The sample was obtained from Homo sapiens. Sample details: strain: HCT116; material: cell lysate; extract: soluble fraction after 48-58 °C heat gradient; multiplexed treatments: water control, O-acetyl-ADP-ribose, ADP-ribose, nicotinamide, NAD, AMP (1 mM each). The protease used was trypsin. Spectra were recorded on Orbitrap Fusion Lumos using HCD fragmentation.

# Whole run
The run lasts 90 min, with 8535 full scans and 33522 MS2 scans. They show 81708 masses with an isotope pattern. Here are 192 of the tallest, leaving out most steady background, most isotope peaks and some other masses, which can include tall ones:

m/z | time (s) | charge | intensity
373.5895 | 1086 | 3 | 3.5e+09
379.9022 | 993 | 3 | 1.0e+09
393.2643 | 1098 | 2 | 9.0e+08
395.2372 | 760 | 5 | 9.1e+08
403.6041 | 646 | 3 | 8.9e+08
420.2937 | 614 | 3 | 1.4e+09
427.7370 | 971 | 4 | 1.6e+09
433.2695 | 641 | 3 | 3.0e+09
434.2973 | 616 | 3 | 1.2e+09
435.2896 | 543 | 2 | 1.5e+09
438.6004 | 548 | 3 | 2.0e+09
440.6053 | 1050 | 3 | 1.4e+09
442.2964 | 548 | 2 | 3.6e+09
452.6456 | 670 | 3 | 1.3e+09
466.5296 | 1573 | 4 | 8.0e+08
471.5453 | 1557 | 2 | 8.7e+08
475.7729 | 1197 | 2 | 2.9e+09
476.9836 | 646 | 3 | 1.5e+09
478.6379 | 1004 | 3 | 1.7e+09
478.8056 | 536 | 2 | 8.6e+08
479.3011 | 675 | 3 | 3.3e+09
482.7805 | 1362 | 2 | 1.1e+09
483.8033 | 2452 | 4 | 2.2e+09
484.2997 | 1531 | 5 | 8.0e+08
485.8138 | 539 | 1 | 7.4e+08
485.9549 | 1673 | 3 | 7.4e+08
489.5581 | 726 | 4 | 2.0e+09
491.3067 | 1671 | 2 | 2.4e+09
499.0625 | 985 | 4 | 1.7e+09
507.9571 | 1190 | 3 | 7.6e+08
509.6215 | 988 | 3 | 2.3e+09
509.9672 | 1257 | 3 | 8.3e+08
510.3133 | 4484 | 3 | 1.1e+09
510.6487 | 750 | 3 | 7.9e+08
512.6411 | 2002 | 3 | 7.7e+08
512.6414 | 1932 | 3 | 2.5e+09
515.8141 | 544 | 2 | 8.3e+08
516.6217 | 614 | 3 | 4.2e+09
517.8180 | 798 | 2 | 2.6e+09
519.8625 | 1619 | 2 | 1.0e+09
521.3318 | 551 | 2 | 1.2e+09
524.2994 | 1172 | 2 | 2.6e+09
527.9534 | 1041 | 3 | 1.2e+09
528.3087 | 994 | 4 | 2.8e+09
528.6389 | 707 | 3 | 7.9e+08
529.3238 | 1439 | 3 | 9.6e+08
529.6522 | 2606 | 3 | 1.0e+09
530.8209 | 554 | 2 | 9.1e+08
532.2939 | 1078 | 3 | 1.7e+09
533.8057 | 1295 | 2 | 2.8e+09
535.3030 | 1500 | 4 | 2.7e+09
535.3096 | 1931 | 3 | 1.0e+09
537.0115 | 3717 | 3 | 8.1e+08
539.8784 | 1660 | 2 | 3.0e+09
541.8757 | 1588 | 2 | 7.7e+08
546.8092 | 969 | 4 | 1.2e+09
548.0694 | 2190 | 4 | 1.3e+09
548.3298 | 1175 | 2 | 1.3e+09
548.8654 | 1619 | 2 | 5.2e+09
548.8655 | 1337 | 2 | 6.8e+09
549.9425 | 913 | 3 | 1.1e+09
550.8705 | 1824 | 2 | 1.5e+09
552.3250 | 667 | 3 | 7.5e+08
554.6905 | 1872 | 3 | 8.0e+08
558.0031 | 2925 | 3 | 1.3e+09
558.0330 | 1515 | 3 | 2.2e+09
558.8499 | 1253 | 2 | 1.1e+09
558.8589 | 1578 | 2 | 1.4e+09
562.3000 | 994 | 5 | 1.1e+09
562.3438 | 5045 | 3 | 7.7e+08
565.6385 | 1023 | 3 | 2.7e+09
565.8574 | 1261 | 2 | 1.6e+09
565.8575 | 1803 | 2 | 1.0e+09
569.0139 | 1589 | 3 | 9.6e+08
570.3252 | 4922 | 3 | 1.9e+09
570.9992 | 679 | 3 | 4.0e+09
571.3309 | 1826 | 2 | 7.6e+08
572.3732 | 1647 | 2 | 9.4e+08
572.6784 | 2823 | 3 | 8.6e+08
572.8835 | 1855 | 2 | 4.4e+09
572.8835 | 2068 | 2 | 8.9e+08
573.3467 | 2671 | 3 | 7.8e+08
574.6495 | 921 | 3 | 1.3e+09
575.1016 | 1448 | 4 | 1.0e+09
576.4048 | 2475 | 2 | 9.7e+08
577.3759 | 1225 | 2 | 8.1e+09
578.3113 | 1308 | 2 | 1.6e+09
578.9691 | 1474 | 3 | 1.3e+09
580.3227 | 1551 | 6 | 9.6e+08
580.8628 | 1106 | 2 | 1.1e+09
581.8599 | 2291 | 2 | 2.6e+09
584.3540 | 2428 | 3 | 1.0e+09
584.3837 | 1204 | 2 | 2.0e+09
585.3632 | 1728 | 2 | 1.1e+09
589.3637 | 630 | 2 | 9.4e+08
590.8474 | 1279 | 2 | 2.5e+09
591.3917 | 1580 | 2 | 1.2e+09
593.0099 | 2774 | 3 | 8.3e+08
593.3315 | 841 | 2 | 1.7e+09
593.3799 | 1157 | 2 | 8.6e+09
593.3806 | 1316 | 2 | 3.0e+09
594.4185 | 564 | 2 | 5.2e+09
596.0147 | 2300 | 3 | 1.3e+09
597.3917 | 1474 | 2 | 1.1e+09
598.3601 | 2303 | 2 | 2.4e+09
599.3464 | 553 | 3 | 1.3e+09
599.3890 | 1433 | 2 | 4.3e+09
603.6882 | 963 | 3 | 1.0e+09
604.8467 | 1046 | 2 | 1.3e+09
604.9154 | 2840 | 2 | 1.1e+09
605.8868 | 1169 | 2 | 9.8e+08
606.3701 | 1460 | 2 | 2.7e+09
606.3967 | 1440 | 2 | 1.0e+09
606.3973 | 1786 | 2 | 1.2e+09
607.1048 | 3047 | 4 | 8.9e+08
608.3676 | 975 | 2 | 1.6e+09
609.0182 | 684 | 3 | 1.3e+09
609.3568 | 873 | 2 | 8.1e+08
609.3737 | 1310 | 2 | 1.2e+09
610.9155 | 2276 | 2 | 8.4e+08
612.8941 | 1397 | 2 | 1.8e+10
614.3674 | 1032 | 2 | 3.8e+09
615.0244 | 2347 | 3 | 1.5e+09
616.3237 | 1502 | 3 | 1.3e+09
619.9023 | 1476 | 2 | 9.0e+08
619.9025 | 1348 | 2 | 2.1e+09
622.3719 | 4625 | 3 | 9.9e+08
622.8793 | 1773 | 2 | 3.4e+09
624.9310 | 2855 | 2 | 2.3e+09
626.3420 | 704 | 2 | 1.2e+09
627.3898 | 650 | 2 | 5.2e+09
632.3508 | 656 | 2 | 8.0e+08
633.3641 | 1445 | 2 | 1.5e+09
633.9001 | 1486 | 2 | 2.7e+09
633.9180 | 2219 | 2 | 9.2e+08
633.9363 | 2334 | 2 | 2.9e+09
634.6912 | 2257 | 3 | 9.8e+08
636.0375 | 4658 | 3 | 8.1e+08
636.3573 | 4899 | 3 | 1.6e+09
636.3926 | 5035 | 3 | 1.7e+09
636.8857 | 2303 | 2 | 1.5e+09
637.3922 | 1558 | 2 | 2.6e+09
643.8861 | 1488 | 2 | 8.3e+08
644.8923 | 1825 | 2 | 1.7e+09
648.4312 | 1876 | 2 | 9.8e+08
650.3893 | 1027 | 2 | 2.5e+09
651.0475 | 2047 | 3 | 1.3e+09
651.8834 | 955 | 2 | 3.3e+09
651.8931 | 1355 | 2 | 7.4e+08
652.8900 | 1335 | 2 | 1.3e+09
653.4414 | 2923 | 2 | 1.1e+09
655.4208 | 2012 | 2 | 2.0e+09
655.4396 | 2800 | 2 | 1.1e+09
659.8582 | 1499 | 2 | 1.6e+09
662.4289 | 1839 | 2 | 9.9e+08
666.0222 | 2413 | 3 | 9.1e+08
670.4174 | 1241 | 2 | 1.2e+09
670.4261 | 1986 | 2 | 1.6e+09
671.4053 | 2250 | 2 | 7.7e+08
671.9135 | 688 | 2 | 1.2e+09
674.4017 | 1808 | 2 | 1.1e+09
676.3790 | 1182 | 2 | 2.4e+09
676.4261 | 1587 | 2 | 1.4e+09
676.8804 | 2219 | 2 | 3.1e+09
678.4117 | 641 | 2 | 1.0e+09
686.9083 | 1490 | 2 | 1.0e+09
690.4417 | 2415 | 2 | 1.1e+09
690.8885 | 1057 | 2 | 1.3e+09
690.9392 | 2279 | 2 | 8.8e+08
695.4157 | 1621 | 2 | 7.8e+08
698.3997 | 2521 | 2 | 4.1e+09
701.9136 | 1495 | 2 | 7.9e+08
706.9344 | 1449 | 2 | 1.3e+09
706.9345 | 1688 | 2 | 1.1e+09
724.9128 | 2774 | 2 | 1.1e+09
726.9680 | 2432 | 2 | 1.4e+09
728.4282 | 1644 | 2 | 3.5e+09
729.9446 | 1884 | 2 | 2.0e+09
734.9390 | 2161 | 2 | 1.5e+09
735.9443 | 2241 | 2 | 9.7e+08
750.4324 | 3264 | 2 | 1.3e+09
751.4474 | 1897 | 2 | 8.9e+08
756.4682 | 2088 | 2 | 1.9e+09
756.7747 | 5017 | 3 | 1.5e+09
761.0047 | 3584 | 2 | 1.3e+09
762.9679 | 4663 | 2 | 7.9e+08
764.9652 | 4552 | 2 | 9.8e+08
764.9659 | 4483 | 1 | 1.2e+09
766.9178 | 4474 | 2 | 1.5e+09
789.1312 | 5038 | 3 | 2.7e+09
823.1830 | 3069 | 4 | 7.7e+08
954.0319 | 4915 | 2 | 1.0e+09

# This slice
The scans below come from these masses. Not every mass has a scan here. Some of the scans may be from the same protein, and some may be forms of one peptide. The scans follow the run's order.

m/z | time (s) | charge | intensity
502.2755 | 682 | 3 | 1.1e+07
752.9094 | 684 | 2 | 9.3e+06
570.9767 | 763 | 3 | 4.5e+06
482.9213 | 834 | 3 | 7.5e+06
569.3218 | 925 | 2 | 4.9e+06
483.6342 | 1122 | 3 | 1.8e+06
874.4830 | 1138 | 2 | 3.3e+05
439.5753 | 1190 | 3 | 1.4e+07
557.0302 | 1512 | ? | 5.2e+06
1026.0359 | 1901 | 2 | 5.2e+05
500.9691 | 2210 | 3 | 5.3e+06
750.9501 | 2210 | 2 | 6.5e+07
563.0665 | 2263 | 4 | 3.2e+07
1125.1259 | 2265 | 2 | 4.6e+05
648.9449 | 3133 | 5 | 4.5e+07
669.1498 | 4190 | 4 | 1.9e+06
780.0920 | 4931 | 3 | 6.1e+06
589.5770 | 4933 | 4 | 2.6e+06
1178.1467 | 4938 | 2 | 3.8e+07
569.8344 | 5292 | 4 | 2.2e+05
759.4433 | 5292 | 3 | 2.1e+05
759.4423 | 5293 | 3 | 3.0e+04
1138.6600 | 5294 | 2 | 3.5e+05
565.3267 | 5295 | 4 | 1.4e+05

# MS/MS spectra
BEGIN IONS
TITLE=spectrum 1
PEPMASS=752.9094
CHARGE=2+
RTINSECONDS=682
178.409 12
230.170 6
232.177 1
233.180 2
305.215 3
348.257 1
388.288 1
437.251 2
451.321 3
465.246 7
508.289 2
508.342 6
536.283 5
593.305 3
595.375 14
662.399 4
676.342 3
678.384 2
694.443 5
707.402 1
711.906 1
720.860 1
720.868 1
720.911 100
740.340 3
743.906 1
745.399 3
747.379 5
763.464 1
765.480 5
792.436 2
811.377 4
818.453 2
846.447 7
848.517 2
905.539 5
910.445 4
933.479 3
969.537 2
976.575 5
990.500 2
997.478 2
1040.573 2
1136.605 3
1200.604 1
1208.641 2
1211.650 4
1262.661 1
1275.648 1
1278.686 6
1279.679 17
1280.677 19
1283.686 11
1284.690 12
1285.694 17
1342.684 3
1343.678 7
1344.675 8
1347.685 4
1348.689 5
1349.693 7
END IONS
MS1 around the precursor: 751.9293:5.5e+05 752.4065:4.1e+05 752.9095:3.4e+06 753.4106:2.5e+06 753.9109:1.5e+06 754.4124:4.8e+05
Fragment ions:
| m/z | ion |
|---|---|
| 451.32 | y1 |
| 508.34 | y2 |
| 595.38 | y3 |
| 694.44 | y4 |
| 765.48 | y5 |
| 969.54 | y7 |
| 1040.57 | y8 |
| 465.25 | b1 |
| 536.28 | b2 |
| 593.31 | b3 |
| 740.34 | b4 |
| 811.38 | b5 |
| 910.45 | b6 |
| 997.48 | b7 |
| 848.52 | y6-CH4SO |
| 905.54 | y7-CH4SO |
| 976.58 | y8-CH4SO |
| 676.34 | b4-CH4SO |
| 747.38 | b5-CH4SO |
| 846.45 | b6-CH4SO |
| 933.48 | b7-CH4SO |
| 990.50 | b8-CH4SO |
| 437.25 | a1 |
| 508.29 | a2 |
| 720.91 | parent-CH4SO^2+ |
| 743.91 | parent-H2O^2+ |
| 305.22 | whole tag |
Best hit: [TMTpro]-C[Carbamidomethyl]AGM[Oxidation]AVSGK[TMTpro]
Certainty: confident
Protein: 3-ketodihydrosphingosine reductase (KDSR, Q06136)

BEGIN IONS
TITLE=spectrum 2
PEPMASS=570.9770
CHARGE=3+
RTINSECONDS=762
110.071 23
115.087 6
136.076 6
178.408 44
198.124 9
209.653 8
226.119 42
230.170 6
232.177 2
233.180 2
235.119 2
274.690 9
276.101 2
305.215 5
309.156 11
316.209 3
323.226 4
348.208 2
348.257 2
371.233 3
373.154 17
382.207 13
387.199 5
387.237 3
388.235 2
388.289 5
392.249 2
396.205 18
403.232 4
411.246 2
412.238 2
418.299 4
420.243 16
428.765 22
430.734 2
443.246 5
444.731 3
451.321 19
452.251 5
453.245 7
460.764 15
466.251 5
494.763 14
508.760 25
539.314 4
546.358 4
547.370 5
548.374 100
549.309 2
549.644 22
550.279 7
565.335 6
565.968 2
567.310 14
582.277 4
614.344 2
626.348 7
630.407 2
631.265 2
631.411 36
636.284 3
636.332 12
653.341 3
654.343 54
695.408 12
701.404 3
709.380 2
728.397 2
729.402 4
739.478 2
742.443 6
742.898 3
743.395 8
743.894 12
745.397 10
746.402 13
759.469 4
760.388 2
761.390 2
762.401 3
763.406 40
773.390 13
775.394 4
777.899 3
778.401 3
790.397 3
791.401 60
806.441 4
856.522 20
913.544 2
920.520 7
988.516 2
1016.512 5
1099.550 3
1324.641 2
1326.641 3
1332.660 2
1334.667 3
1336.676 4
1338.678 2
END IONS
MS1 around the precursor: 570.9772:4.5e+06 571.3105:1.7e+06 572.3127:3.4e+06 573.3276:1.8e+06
Fragment ions:
| m/z | ion |
|---|---|
| 451.32 | y1 |
| 548.37 | y2 |
| 274.69 | y2^2+ |
| 695.41 | y3 |
| 348.21 | y3^2+ |
| 412.24 | y4^2+ |
| 920.52 | y5 |
| 460.76 | y5^2+ |
| 382.21 | y7^3+ |
| 420.24 | b1 |
| 567.31 | b2 |
| 654.34 | b3 |
| 791.40 | b4 |
| 396.21 | b4^2+ |
| 444.73 | b5^2+ |
| 1016.51 | b6 |
| 508.76 | b6^2+ |
| 582.28 | b7^2+ |
| 631.41 | y3-CH4SO |
| 316.21 | y3-CH4SO^2+ |
| 759.47 | y4-CH4SO |
| 806.44 | y4-NH3 |
| 856.52 | y5-CH4SO |
| 428.77 | y5-CH4SO^2+ |
| 452.25 | y5-NH3^2+ |
| 636.33 | b3-H2O |
| 773.39 | b4-H2O |
| 387.20 | b4-H2O^2+ |
| 1099.55 | b7-CH4SO |
| 392.25 | a1 |
| 539.31 | a2 |
| 626.35 | a3 |
| 763.41 | a4 |
| 988.52 | a6 |
| 549.64 | parent-CH4SO^3+ |
| 198.12 | int. PQ-CO |
| 226.12 | int. PQ |
| 235.12 | int. HP |
| 276.10 | int. QM[Oxidation] |
| 373.15 | int. PQM[Oxidation] |
| 110.07 | imm. H |
| 305.22 | whole tag |
Best hit: [TMTpro]-DFSHPQM[Oxidation]PK[TMTpro]
Certainty: confident
Protein: T-complex protein 1 subunit epsilon (CCT5, P48643)

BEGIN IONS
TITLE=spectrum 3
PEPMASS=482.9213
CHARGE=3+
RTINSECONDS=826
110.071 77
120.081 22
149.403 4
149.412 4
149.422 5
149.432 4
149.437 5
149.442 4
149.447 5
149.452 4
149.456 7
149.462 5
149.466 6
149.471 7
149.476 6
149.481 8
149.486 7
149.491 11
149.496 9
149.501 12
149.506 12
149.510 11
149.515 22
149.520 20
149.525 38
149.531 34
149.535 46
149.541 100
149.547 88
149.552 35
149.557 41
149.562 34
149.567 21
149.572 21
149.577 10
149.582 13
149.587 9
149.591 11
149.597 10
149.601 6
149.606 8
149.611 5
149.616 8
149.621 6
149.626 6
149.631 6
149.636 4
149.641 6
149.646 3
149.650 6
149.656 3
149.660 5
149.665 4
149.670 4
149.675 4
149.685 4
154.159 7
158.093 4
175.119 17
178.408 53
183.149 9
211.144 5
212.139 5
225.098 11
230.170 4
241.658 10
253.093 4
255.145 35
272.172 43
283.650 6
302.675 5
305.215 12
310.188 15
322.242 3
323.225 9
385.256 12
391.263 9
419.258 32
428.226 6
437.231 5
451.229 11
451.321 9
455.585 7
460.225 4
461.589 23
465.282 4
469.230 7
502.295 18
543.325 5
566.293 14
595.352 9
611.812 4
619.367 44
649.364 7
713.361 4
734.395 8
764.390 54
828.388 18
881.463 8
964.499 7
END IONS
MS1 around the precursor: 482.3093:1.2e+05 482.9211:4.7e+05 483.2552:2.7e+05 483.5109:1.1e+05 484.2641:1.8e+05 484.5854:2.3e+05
Fragment ions:
| m/z | ion |
|---|---|
| 175.12 | y1 |
| 272.17 | y2 |
| 385.26 | y3 |
| 241.66 | y4^2+ |
| 619.37 | y5 |
| 310.19 | y5^2+ |
| 734.40 | y6 |
| 881.46 | y7 |
| 419.26 | b1 |
| 566.29 | b2 |
| 713.36 | b3 |
| 828.39 | b4 |
| 158.09 | y1-NH3 |
| 255.15 | y2-NH3 |
| 465.28 | y4-NH3 |
| 964.50 | y8-CH4SO |
| 502.30 | b2-CH4SO |
| 649.36 | b3-CH4SO |
| 764.39 | b4-CH4SO |
| 391.26 | a1 |
| 461.59 | parent-CH4SO^3+ |
| 110.07 | imm. H |
| 120.08 | imm. F |
| 305.22 | whole tag |
Best hit: [TMTpro]-NM[Oxidation]FDHPIPR
Certainty: confident
Protein: Ubiquitin recognition factor in ER-associated degradation protein 1 (UFD1, Q92890)

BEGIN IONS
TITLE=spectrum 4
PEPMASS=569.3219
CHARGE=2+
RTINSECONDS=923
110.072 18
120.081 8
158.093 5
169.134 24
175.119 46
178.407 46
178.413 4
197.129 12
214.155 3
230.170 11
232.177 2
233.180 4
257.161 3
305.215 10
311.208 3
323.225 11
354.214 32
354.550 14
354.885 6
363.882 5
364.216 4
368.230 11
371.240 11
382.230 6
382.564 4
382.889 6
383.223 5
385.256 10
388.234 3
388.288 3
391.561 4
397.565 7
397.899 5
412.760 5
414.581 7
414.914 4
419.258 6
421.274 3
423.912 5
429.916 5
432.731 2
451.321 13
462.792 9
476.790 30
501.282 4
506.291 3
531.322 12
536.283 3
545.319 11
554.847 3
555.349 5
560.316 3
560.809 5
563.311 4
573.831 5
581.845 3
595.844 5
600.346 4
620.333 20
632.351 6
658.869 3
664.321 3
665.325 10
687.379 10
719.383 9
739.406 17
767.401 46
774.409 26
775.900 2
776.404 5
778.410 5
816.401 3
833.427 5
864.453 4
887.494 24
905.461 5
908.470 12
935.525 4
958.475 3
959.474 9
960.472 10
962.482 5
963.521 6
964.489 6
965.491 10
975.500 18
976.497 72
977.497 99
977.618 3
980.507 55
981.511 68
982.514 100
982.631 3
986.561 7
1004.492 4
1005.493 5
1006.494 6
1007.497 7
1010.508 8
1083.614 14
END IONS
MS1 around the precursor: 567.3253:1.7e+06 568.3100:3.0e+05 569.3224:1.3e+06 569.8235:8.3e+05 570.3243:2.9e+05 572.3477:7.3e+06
Fragment ions:
| m/z | ion |
|---|---|
| 175.12 | y1 |
| 371.24 | y3 |
| 632.35 | y6 |
| 719.38 | y7 |
| 419.26 | b1 |
| 506.29 | b2 |
| 563.31 | b3 |
| 620.33 | b4 |
| 767.40 | b5 |
| 864.45 | b6 |
| 963.52 | b7 |
| 158.09 | y1-NH3 |
| 257.16 | y2-NH3 |
| 354.21 | y3-NH3 |
| 501.28 | y4-NH3 |
| 739.41 | a5 |
| 935.53 | a7 |
| 560.32 | parent-H2O^2+ |
| 560.81 | parent-NH3^2+ |
| 120.08 | imm. F |
| 305.22 | whole tag |
Best hit: [TMTpro]-NSGGFPVR
Certainty: confident
Protein: Elongator complex protein 1 (ELP1, O95163)

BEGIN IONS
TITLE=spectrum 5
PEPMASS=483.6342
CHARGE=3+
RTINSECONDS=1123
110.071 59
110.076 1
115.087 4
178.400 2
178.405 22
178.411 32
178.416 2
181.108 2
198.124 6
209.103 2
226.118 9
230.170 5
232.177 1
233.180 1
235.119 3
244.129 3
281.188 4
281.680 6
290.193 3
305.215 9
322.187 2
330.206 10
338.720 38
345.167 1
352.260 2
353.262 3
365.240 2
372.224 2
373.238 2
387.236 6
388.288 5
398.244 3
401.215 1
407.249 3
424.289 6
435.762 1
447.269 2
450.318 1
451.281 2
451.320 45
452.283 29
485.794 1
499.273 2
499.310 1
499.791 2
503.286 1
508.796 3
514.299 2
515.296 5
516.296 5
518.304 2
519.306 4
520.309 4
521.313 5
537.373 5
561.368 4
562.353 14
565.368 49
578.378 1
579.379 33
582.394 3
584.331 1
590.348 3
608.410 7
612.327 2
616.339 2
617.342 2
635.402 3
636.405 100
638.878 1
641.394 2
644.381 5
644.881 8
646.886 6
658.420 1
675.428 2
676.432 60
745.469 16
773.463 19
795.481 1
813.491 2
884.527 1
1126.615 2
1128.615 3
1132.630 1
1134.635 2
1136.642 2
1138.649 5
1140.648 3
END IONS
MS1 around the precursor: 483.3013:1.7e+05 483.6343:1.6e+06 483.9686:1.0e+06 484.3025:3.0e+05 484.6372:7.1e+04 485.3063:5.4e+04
Fragment ions:
| m/z | ion |
|---|---|
| 451.32 | y1 |
| 579.38 | y2 |
| 290.19 | y2^2+ |
| 676.43 | y3 |
| 338.72 | y3^2+ |
| 813.49 | y4 |
| 407.25 | y4^2+ |
| 884.53 | y5 |
| 499.31 | y6^2+ |
| 452.28 | b1 |
| 565.37 | b2 |
| 636.41 | b3 |
| 773.46 | b4 |
| 387.24 | b4^2+ |
| 435.76 | b5^2+ |
| 499.79 | b6^2+ |
| 561.37 | y2-H2O |
| 562.35 | y2-NH3 |
| 281.68 | y2-NH3^2+ |
| 658.42 | y3-H2O |
| 330.21 | y3-NH3^2+ |
| 795.48 | y4-H2O |
| 424.29 | a1 |
| 537.37 | a2 |
| 608.41 | a3 |
| 745.47 | a4 |
| 181.11 | int. AH-CO |
| 198.12 | int. PQ-CO |
| 209.10 | int. AH |
| 226.12 | int. PQ |
| 235.12 | int. HP |
| 322.19 | int. LAH |
| 110.07 | imm. H |
| 305.22 | whole tag |
Best hit: [TMTpro]-FLAHPQK[TMTpro]
Certainty: confident
Protein: Elongator complex protein 1 (ELP1, O95163)

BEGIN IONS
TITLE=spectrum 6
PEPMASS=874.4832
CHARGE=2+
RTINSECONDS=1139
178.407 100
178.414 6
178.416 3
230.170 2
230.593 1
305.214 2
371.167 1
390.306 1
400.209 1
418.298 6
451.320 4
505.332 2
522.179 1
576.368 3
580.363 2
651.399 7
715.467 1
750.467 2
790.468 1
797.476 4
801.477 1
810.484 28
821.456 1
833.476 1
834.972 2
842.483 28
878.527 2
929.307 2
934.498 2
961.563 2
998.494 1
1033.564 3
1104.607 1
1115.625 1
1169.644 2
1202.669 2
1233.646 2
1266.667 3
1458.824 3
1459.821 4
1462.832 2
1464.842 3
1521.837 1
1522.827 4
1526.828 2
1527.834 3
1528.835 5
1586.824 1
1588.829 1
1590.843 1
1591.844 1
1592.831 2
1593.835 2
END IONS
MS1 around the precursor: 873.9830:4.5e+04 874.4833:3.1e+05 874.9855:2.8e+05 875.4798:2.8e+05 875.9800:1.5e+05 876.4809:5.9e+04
Fragment ions:
| m/z | ion |
|---|---|
| 451.32 | y1 |
| 580.36 | y2 |
| 651.40 | y3 |
| 750.47 | y4 |
| 878.53 | y6 |
| 418.30 | b1 |
| 505.33 | b2 |
| 576.37 | b3 |
| 998.49 | b7 |
| 961.56 | y7-CH4SO |
| 1266.67 | y10-CH4SO |
| 934.50 | b7-CH4SO |
| 1033.56 | b8-CH4SO |
| 1104.61 | b9-CH4SO |
| 1233.65 | b10-CH4SO |
| 390.31 | a1 |
| 842.48 | parent-CH4SO^2+ |
| 305.21 | whole tag |
Best hit: [TMTpro]-LSAM[Oxidation]M[Oxidation]GAVAEK[TMTpro]
Certainty: fairly confident
Protein: N(6)-adenosine-methyltransferase catalytic subunit METTL3 (METTL3, Q86U44)

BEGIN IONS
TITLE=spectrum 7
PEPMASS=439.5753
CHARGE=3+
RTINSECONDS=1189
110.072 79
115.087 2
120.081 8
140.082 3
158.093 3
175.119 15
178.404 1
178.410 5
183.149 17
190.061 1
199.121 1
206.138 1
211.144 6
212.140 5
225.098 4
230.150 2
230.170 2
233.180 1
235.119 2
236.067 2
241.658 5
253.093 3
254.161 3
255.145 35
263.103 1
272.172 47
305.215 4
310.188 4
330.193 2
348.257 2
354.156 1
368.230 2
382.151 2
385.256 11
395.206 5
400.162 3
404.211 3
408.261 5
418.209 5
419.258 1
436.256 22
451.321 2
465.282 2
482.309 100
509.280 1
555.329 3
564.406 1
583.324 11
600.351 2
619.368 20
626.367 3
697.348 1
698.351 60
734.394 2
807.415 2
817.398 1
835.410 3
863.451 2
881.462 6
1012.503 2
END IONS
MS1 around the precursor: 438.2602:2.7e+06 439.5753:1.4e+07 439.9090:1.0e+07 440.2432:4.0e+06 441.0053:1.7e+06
Against scan 3, this peptide measures about 130.04 Da lighter. Shared peaks include that scan's y1, y2, y3, y4^2+, y5, y5^2+, y6 and y7. Shifted by that mass: that scan's b2 to 436.26 (b1 here), b3 to 583.32 (b2 here), b4 to 698.35 (b3 here).
Fragment ions:
| m/z | ion |
|---|---|
| 175.12 | y1 |
| 272.17 | y2 |
| 385.26 | y3 |
| 482.31 | y4 |
| 241.66 | y4^2+ |
| 619.37 | y5 |
| 310.19 | y5^2+ |
| 734.39 | y6 |
| 881.46 | y7 |
| 436.26 | b1 |
| 583.32 | b2 |
| 698.35 | b3 |
| 835.41 | b4 |
| 418.21 | b4^2+ |
| 158.09 | y1-NH3 |
| 254.16 | y2-H2O |
| 255.15 | y2-NH3 |
| 368.23 | y3-NH3 |
| 465.28 | y4-NH3 |
| 863.45 | y7-H2O |
| 817.40 | b4-H2O |
| 408.26 | a1 |
| 555.33 | a2 |
| 807.42 | a4 |
| 183.15 | int. PI-CO |
| 211.14 | int. PI |
| 225.10 | int. DH-CO |
| 235.12 | int. HP |
| 253.09 | int. DH |
| 263.10 | int. FD |
| 400.16 | int. FDH |
| 110.07 | imm. H |
| 120.08 | imm. F |
| 305.22 | whole tag |
Best hit: [TMTpro]-MFDHPIPR
Certainty: confident
Protein: Ubiquitin recognition factor in ER-associated degradation protein 1 (UFD1, Q92890)

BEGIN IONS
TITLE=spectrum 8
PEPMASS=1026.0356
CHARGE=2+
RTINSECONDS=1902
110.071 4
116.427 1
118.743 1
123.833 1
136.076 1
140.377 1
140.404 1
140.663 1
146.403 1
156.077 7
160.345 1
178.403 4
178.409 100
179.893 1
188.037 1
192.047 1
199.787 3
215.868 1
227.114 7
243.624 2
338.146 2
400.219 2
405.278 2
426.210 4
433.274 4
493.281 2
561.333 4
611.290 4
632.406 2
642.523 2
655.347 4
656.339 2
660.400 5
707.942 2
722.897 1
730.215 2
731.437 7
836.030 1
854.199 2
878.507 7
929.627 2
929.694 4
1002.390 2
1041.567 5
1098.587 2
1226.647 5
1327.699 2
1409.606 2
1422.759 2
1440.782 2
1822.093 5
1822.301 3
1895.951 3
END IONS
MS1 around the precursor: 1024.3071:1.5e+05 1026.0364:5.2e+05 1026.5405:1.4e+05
Fragment ions:
| m/z | ion |
|---|---|
| 156.08 | y1 |
| 227.11 | y2 |
| 426.21 | y4 |
| 611.29 | y6 |
| 433.27 | b1 |
| 561.33 | b2 |
| 660.40 | b3 |
| 731.44 | b4 |
| 878.51 | b5 |
| 1041.57 | b6 |
| 1098.59 | b7 |
| 1226.65 | b8 |
| 1327.70 | b9 |
| 1440.78 | b10 |
| 338.15 | y3-NH3 |
| 1422.76 | b10-H2O |
| 405.28 | a1 |
| 632.41 | a3 |
| 400.22 | int. GQTL |
| 110.07 | imm. H |
| 136.08 | imm. Y |
Best hit: [TMTpro]-QQVAFYGQTLGQAQAH
Certainty: confident
Protein: Far upstream element-binding protein 3 (FUBP3, Q96I24)

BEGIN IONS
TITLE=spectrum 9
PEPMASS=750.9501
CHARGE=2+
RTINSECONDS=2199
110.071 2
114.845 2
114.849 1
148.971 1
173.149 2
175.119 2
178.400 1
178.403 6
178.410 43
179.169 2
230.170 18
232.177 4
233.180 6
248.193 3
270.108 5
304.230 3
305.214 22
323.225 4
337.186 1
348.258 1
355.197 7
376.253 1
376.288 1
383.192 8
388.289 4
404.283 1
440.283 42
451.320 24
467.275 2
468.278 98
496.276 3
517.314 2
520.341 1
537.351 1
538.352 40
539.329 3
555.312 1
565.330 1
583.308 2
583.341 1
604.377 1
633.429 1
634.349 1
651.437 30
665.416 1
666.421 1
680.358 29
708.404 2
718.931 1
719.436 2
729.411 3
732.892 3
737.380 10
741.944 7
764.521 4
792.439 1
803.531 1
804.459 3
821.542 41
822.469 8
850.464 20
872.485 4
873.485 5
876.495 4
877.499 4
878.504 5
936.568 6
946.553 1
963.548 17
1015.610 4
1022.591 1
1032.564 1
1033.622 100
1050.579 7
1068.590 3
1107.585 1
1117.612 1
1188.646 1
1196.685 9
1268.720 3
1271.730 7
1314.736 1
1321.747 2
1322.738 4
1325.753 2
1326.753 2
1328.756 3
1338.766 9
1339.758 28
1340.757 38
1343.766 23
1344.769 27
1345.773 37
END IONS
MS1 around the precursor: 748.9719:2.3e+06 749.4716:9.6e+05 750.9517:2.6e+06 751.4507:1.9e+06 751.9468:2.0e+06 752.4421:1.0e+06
Fragment ions:
| m/z | ion |
|---|---|
| 451.32 | y1 |
| 538.35 | y2 |
| 651.44 | y3 |
| 764.52 | y4 |
| 821.54 | y5 |
| 936.57 | y6 |
| 1033.62 | y7 |
| 517.31 | y7^2+ |
| 468.28 | b1 |
| 565.33 | b2 |
| 680.36 | b3 |
| 737.38 | b4 |
| 850.46 | b5 |
| 963.55 | b6 |
| 1050.58 | b7 |
| 520.34 | y2-H2O |
| 633.43 | y3-H2O |
| 803.53 | y5-H2O |
| 1015.61 | y7-H2O |
| 1032.56 | b7-H2O |
| 440.28 | a1 |
| 822.47 | a5 |
| 1022.59 | a7 |
| 741.94 | parent-H2O^2+ |
| 270.11 | int. PDG |
| 383.19 | int. PDGI |
| 496.28 | int. PDGII |
| 583.31 | int. PDGIIS |
| 305.21 | whole tag |
Best hit: [TMTpro]-YPDGIISK[TMTpro]
Certainty: confident
Protein: N(6)-adenosine-methyltransferase catalytic subunit METTL3 (METTL3, Q86U44)

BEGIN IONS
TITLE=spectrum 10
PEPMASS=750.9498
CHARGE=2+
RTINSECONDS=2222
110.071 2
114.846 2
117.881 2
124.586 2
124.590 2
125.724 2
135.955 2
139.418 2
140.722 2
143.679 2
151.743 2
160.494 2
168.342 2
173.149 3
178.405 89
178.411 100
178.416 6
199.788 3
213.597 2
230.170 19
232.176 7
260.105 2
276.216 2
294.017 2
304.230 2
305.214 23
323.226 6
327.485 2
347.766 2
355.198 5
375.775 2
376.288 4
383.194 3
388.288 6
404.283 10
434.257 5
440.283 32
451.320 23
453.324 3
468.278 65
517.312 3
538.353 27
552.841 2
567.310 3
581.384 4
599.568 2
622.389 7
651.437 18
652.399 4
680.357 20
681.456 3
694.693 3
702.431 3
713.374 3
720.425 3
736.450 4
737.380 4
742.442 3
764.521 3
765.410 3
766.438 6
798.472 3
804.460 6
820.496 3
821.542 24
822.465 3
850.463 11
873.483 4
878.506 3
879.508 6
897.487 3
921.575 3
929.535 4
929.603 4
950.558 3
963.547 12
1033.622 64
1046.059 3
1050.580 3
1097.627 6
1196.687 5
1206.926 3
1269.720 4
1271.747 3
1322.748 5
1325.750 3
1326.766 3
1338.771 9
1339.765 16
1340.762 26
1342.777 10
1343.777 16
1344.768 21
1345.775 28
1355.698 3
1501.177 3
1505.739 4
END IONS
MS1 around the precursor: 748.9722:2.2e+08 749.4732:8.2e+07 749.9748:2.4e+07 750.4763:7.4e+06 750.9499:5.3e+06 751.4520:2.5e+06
Same precursor as scan 9 and at about the same time. The peaks in common include scan 9's b7, y1, y2, y3, y4, y5, y7 and y7^2+.
Fragment ions:
| m/z | ion |
|---|---|
| 451.32 | y1 |
| 538.35 | y2 |
| 651.44 | y3 |
| 764.52 | y4 |
| 821.54 | y5 |
| 1033.62 | y7 |
| 517.31 | y7^2+ |
| 468.28 | b1 |
| 680.36 | b3 |
| 737.38 | b4 |
| 850.46 | b5 |
| 963.55 | b6 |
| 1050.58 | b7 |
| 440.28 | a1 |
| 822.47 | a5 |
| 742.44 | parent-NH3^2+ |
| 383.19 | int. PDGI |
| 305.21 | whole tag |
Best hit: [TMTpro]-YPDGIISK[TMTpro]
Certainty: confident
Protein: N(6)-adenosine-methyltransferase catalytic subunit METTL3 (METTL3, Q86U44)

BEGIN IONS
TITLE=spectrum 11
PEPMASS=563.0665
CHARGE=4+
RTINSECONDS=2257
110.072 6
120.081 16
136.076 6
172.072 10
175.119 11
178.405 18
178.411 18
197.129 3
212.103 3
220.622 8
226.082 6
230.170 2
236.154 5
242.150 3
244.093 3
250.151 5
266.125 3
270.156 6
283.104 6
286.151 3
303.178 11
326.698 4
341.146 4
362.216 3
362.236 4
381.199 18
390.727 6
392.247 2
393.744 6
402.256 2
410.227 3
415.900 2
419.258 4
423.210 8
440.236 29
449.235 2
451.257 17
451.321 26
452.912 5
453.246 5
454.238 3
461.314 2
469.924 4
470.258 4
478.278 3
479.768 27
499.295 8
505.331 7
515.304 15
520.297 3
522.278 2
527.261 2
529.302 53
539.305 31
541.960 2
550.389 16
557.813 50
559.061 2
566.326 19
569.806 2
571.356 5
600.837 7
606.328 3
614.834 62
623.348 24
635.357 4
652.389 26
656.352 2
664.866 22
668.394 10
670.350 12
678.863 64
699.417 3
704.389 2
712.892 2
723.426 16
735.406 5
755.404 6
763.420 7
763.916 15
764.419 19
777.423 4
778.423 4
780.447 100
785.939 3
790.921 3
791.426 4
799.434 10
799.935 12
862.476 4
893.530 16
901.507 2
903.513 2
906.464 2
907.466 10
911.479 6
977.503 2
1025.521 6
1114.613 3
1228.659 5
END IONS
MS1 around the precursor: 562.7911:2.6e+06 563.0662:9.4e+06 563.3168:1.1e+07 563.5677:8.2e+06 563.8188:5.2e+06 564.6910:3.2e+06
Fragment ions:
| m/z | ion |
|---|---|
| 175.12 | y1 |
| 303.18 | y2 |
| 440.24 | y3 |
| 220.62 | y3^2+ |
| 539.31 | y4 |
| 270.16 | y4^2+ |
| 652.39 | y5 |
| 326.70 | y5^2+ |
| 723.43 | y6 |
| 362.22 | y6^2+ |
| 780.45 | y7 |
| 390.73 | y7^2+ |
| 893.53 | y8 |
| 461.31 | b1 |
| 393.74 | b4^2+ |
| 901.51 | b5 |
| 451.26 | b5^2+ |
| 479.77 | b6^2+ |
| 529.30 | b7^2+ |
| 1114.61 | b8 |
| 557.81 | b8^2+ |
| 1228.66 | b9 |
| 614.83 | b9^2+ |
| 678.86 | b10^2+ |
| 735.41 | b11^2+ |
| 763.92 | b12^2+ |
| 799.43 | b13^2+ |
| 286.15 | y2-NH3 |
| 423.21 | y3-NH3 |
| 522.28 | y4-NH3 |
| 635.36 | y5-NH3 |
| 763.42 | y7-NH3 |
| 520.30 | b7-H2O^2+ |
| 670.35 | b10-NH3^2+ |
| 755.40 | b12-NH3^2+ |
| 790.92 | b13-NH3^2+ |
| 172.07 | int. GN |
| 242.15 | int. QL |
| 266.13 | int. HQ |
| 478.28 | int. LVHQ |
| 110.07 | imm. H |
| 764.42 | b12^2+ M+1 |
| 791.43 | b13-NH3^2+ M+1 |
| 799.94 | b13^2+ M+1 |
Best hit: [TMTpro]-RPLDDGVGNQLGALVHQR
Certainty: confident
Protein: Far upstream element-binding protein 3 (FUBP3, Q96I24)

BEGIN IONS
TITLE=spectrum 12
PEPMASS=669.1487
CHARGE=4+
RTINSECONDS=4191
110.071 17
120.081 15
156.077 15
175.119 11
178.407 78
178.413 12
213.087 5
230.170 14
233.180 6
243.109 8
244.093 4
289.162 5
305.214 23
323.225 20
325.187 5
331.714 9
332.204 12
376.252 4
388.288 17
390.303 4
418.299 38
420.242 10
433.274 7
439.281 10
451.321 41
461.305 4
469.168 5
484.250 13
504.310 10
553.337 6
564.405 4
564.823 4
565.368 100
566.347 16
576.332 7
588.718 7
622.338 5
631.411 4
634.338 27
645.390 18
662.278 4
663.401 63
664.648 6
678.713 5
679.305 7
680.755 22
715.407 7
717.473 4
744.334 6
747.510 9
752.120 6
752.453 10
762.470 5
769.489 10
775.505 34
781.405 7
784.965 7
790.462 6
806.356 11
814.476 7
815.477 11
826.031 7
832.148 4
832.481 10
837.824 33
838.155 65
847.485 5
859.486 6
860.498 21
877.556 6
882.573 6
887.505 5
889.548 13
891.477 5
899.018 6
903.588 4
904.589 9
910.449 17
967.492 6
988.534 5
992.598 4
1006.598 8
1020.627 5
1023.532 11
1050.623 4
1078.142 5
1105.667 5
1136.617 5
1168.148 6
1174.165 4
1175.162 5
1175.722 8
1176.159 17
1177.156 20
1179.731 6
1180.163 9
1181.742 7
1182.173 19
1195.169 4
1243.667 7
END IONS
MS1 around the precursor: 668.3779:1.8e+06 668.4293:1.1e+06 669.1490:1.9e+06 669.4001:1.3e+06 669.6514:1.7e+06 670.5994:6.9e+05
Fragment ions:
| m/z | ion |
|---|---|
| 175.12 | y1 |
| 289.16 | y3 |
| 877.56 | y6 |
| 439.28 | y6^2+ |
| 1006.60 | y7 |
| 1105.67 | y8 |
| 553.34 | y8^2+ |
| 769.49 | y9^2+ |
| 826.03 | y10^2+ |
| 882.57 | y11^2+ |
| 588.72 | y11^3+ |
| 1020.63 | y13^2+ |
| 680.76 | y13^3+ |
| 1078.14 | y14^2+ |
| 752.12 | y15^3+ |
| 420.24 | b1 |
| 634.34 | b3 |
| 781.41 | b4 |
| 910.45 | b5 |
| 1023.53 | b6 |
| 1136.62 | b7 |
| 784.97 | b8^2+ |
| 899.02 | b10^2+ |
| 664.65 | parent-H2O^4+ |
| 120.08 | imm. F |
| 305.21 | whole tag |
| 752.45 | y15^3+ M+1 |
Best hit: [TMTpro]-DVDFELIK[TMTpro]VEGK[TMTpro]VGGR
Certainty: confident
Protein: T-complex protein 1 subunit epsilon (CCT5, P48643)

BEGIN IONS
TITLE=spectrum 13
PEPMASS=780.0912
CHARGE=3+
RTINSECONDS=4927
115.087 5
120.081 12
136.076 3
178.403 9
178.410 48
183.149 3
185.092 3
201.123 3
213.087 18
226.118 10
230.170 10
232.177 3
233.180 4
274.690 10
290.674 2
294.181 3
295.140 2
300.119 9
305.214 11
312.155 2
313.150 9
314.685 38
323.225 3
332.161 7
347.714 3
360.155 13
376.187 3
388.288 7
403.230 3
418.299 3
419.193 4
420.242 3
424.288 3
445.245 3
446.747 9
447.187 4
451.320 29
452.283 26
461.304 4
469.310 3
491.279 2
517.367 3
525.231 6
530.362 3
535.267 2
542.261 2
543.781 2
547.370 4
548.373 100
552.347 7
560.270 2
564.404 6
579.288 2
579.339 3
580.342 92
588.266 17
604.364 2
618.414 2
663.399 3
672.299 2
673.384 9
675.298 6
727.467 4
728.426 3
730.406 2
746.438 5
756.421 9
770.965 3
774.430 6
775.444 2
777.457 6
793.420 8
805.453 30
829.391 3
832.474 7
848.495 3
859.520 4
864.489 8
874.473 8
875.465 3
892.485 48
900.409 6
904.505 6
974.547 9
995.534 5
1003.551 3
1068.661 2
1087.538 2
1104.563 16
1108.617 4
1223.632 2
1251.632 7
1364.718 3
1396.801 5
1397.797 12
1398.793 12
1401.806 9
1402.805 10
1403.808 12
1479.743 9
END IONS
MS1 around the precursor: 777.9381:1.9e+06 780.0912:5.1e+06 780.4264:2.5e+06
Fragment ions:
| m/z | ion |
|---|---|
| 451.32 | y1 |
| 548.37 | y2 |
| 274.69 | y2^2+ |
| 746.44 | y4 |
| 859.52 | y5 |
| 974.55 | y6 |
| 452.28 | b1 |
| 580.34 | b2 |
| 805.45 | b4 |
| 892.49 | b5 |
| 1104.56 | b7 |
| 1251.63 | b8 |
| 1364.72 | b9 |
| 1479.74 | b10 |
| 530.36 | y2-H2O |
| 314.69 | y3-NH3^2+ |
| 728.43 | y4-H2O |
| 874.47 | b5-H2O |
| 875.47 | b5-NH3 |
| 1087.54 | b7-NH3 |
| 424.29 | a1 |
| 552.35 | a2 |
| 777.46 | a4 |
| 864.49 | a5 |
| 1223.63 | a8 |
| 185.09 | int. SP |
| 213.09 | int. PD |
| 226.12 | int. QP |
| 295.14 | int. PQS-H2O |
| 300.12 | int. SPD |
| 312.16 | int. ITN[Ammonia-loss] |
| 313.15 | int. PQS |
| 360.16 | int. PDF |
| 376.19 | int. DFL |
| 447.19 | int. SPDF |
| 525.23 | int. PQSPD |
| 588.27 | int. PDFLD |
| 672.30 | int. PQSPDF |
| 120.08 | imm. F |
| 305.21 | whole tag |
Best hit: [TMTpro]-FQPQSPDFLDITN[Ammonia-loss]PK[TMTpro]
Certainty: leaning
Protein: Ubiquitin recognition factor in ER-associated degradation protein 1 (UFD1, Q92890), if the peptide is right

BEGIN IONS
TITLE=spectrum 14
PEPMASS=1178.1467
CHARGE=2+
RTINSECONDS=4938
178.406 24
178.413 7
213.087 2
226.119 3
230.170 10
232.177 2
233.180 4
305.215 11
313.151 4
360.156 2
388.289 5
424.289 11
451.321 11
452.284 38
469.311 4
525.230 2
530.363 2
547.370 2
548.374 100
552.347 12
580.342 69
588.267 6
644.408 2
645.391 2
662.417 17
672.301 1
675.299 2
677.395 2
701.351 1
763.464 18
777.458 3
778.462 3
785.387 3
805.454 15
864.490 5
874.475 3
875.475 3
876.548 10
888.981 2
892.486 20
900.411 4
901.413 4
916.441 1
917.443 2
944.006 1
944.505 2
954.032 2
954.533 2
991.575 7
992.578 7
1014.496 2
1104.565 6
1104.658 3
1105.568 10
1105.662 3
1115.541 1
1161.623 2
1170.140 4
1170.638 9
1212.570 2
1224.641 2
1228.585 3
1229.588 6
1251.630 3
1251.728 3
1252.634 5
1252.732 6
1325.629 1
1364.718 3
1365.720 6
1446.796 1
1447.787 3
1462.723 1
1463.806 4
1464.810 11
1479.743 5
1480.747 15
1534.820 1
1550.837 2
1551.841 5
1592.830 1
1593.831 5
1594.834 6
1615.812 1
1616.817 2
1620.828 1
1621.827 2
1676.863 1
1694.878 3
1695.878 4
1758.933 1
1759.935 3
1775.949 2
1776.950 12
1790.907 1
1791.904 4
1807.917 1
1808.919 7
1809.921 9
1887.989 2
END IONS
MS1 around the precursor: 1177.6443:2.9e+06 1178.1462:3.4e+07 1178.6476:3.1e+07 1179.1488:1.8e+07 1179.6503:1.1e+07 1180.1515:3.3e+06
Fragment ions:
| m/z | ion |
|---|---|
| 451.32 | y1 |
| 548.37 | y2 |
| 662.42 | y3 |
| 763.46 | y4 |
| 876.55 | y5 |
| 991.58 | y6 |
| 1104.66 | y7 |
| 1251.73 | y8 |
| 1463.81 | y10 |
| 1550.84 | y11 |
| 1775.95 | y13 |
| 452.28 | b1 |
| 580.34 | b2 |
| 677.40 | b3 |
| 805.45 | b4 |
| 892.49 | b5 |
| 1104.57 | b7 |
| 1251.63 | b8 |
| 1364.72 | b9 |
| 1479.74 | b10 |
| 1592.83 | b11 |
| 1807.92 | b13 |
| 530.36 | y2-H2O |
| 644.41 | y3-H2O |
| 645.39 | y3-NH3 |
| 1758.93 | y13-NH3 |
| 874.48 | b5-H2O |
| 1462.72 | b10-NH3 |
| 1676.86 | b12-NH3 |
| 1790.91 | b13-NH3 |
| 424.29 | a1 |
| 552.35 | a2 |
| 777.46 | a4 |
| 864.49 | a5 |
| 213.09 | int. PD |
| 226.12 | int. QP |
| 313.15 | int. PQS |
| 360.16 | int. PDF |
| 525.23 | int. PQSPD |
| 588.27 | int. PDFLD |
| 672.30 | int. PQSPDF |
| 701.35 | int. PDFLDI |
| 305.22 | whole tag |
| 875.48 | b5-H2O M+1 |
| 992.58 | y6 M+1 |
| 1105.66 | y7 M+1 |
Best hit: [TMTpro]-FQPQSPDFLDITNPK[TMTpro]
Certainty: confident
Protein: Ubiquitin recognition factor in ER-associated degradation protein 1 (UFD1, Q92890)

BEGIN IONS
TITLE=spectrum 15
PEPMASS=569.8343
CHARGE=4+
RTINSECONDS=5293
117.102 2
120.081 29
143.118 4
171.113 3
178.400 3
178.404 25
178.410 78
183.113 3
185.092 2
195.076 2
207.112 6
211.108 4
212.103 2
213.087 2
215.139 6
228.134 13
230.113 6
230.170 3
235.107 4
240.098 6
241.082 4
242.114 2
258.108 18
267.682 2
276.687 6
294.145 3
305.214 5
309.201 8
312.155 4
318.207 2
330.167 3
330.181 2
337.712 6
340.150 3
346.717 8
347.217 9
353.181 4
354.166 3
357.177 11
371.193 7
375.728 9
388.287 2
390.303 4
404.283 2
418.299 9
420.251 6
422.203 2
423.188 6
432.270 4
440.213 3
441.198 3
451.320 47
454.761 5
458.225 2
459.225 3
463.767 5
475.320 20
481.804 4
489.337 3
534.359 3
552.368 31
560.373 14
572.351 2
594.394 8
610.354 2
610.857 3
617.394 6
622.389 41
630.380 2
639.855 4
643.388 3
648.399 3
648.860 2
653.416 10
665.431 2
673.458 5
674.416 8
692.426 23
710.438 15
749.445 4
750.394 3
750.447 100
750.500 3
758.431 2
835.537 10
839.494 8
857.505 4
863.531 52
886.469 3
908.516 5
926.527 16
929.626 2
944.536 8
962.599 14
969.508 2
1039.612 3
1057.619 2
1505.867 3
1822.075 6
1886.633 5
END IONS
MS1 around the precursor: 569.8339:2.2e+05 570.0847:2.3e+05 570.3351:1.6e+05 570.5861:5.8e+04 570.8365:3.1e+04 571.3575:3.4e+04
Fragment ions:
| m/z | ion |
|---|---|
| 451.32 | y1 |
| 552.37 | y2 |
| 276.69 | y2^2+ |
| 653.42 | y3 |
| 710.44 | y4 |
| 857.51 | y5 |
| 944.54 | y6 |
| 1057.62 | y7 |
| 418.30 | b1 |
| 475.32 | b2 |
| 622.39 | b3 |
| 750.45 | b5 |
| 863.53 | b6 |
| 962.60 | b7 |
| 534.36 | y2-H2O |
| 267.68 | y2-H2O^2+ |
| 318.21 | y3-H2O^2+ |
| 692.43 | y4-H2O |
| 346.72 | y4-H2O^2+ |
| 839.49 | y5-H2O |
| 420.25 | y5-H2O^2+ |
| 926.53 | y6-H2O |
| 463.77 | y6-H2O^2+ |
| 1039.61 | y7-H2O |
| 648.86 | y9-H2O^2+ |
| 390.30 | a1 |
| 594.39 | a3 |
| 835.54 | a6 |
| 143.12 | int. GL-CO |
| 171.11 | int. GL |
| 207.11 | int. SF-CO |
| 228.13 | int. VQ |
| 230.11 | int. QE-CO |
| 235.11 | int. SF |
| 240.10 | int. QE-H2O |
| 258.11 | int. QE |
| 312.16 | int. EIS-H2O |
| 330.17 | int. EIS |
| 353.18 | int. QEI-H2O |
| 357.18 | int. VQE |
| 371.19 | int. QEI |
| 458.23 | int. QEIS |
| 120.08 | imm. F |
| 305.21 | whole tag |
Best hit: [TMTpro]-LGFAGLVQEISFGTTK[TMTpro]
Certainty: confident
Protein: T-complex protein 1 subunit epsilon (CCT5, P48643)

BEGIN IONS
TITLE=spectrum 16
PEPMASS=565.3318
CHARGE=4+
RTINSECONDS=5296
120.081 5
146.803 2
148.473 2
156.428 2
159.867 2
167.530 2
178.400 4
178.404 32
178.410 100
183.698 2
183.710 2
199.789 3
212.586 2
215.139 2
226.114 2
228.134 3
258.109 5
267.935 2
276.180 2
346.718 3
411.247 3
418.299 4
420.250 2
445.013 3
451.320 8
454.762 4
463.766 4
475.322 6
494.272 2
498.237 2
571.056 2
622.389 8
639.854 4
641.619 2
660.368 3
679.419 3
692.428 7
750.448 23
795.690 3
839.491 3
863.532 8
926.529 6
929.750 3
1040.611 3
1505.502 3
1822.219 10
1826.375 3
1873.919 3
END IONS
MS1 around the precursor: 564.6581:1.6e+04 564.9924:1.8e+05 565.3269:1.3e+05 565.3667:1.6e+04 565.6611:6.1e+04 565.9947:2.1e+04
Fragment ions:
| m/z | ion |
|---|---|
| 451.32 | y1 |
| 692.43 | y4 |
| 346.72 | y4^2+ |
| 839.49 | y5 |
| 420.25 | y5^2+ |
| 926.53 | y6 |
| 463.77 | y6^2+ |
| 418.30 | b1 |
| 475.32 | b2 |
| 622.39 | b3 |
| 750.45 | b5 |
| 863.53 | b6 |
| 411.25 | y5-H2O^2+ |
| 454.76 | y6-H2O^2+ |
| 639.85 | y9-H2O^2+ |
| 120.08 | imm. F |
Best hit: [TMTpro]-LGFAGLVQEISFGT[Dehydrated]TK[TMTpro]
Certainty: tentative
Not ruled out: [TMTpro]-LGFAGLVQEISFGTT[Dehydrated]K[TMTpro], tentative
Protein: T-complex protein 1 subunit epsilon (CCT5, P48643)

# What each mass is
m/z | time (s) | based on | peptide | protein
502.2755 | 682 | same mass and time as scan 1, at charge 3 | [TMTpro]-C[Carbamidomethyl]AGM[Oxidation]AVSGK[TMTpro] | KDSR
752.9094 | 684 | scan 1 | [TMTpro]-C[Carbamidomethyl]AGM[Oxidation]AVSGK[TMTpro] | KDSR
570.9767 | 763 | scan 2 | [TMTpro]-DFSHPQM[Oxidation]PK[TMTpro] | CCT5
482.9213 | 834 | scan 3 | [TMTpro]-NM[Oxidation]FDHPIPR | UFD1
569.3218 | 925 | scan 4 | [TMTpro]-NSGGFPVR | ELP1
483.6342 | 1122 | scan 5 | [TMTpro]-FLAHPQK[TMTpro] | ELP1
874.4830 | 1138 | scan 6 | [TMTpro]-LSAM[Oxidation]M[Oxidation]GAVAEK[TMTpro] | METTL3
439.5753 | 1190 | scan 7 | [TMTpro]-MFDHPIPR | UFD1
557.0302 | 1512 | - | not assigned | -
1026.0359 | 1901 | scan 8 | [TMTpro]-QQVAFYGQTLGQAQAH | FUBP3
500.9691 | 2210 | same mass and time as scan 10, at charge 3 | [TMTpro]-YPDGIISK[TMTpro] | METTL3
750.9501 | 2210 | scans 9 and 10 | [TMTpro]-YPDGIISK[TMTpro] | METTL3
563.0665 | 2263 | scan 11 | [TMTpro]-RPLDDGVGNQLGALVHQR | FUBP3
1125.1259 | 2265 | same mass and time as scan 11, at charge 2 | [TMTpro]-RPLDDGVGNQLGALVHQR | FUBP3
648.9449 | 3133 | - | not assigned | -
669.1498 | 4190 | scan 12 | [TMTpro]-DVDFELIK[TMTpro]VEGK[TMTpro]VGGR | CCT5
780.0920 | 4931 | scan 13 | [TMTpro]-FQPQSPDFLDITN[Ammonia-loss]PK[TMTpro] (uncertain) | UFD1, if the peptide is right
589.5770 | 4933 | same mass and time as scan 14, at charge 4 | [TMTpro]-FQPQSPDFLDITNPK[TMTpro] | UFD1
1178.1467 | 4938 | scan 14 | [TMTpro]-FQPQSPDFLDITNPK[TMTpro] | UFD1
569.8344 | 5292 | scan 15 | [TMTpro]-LGFAGLVQEISFGTTK[TMTpro] | CCT5
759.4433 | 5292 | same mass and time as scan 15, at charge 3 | [TMTpro]-LGFAGLVQEISFGTTK[TMTpro] | CCT5
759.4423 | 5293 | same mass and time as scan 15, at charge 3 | [TMTpro]-LGFAGLVQEISFGTTK[TMTpro] | CCT5
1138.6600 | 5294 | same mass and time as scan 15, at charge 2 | [TMTpro]-LGFAGLVQEISFGTTK[TMTpro] | CCT5
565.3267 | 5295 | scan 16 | [TMTpro]-LGFAGLVQEISFGT[Dehydrated]TK[TMTpro] (site uncertain) | CCT5

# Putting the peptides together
- Scans 2, 12, 15 and 16: 3 peptides of T-complex protein 1 subunit epsilon (CCT5, P48643). These scans cover residues 203-218, 233-241 and 353-368 of its 541 residues.
- Scans 3, 7 and 14: 3 peptides of Ubiquitin recognition factor in ER-associated degradation protein 1 (UFD1, Q92890). These scans cover residues 5-13 and 125-139 of its 307 residues. Scan 13 may belong here too.
- Scans 4 and 5: 2 peptides of Elongator complex protein 1 (ELP1, O95163). These scans cover residues 429-435 and 595-602 of its 1332 residues.
- Scans 6, 9 and 10: 2 peptides of N(6)-adenosine-methyltransferase catalytic subunit METTL3 (METTL3, Q86U44). These scans cover residues 153-163 and 569-576 of its 580 residues.
- Scans 8 and 11: 2 peptides of Far upstream element-binding protein 3 (FUBP3, Q96I24). These scans cover residues 58-75 and 553-568 of its 572 residues.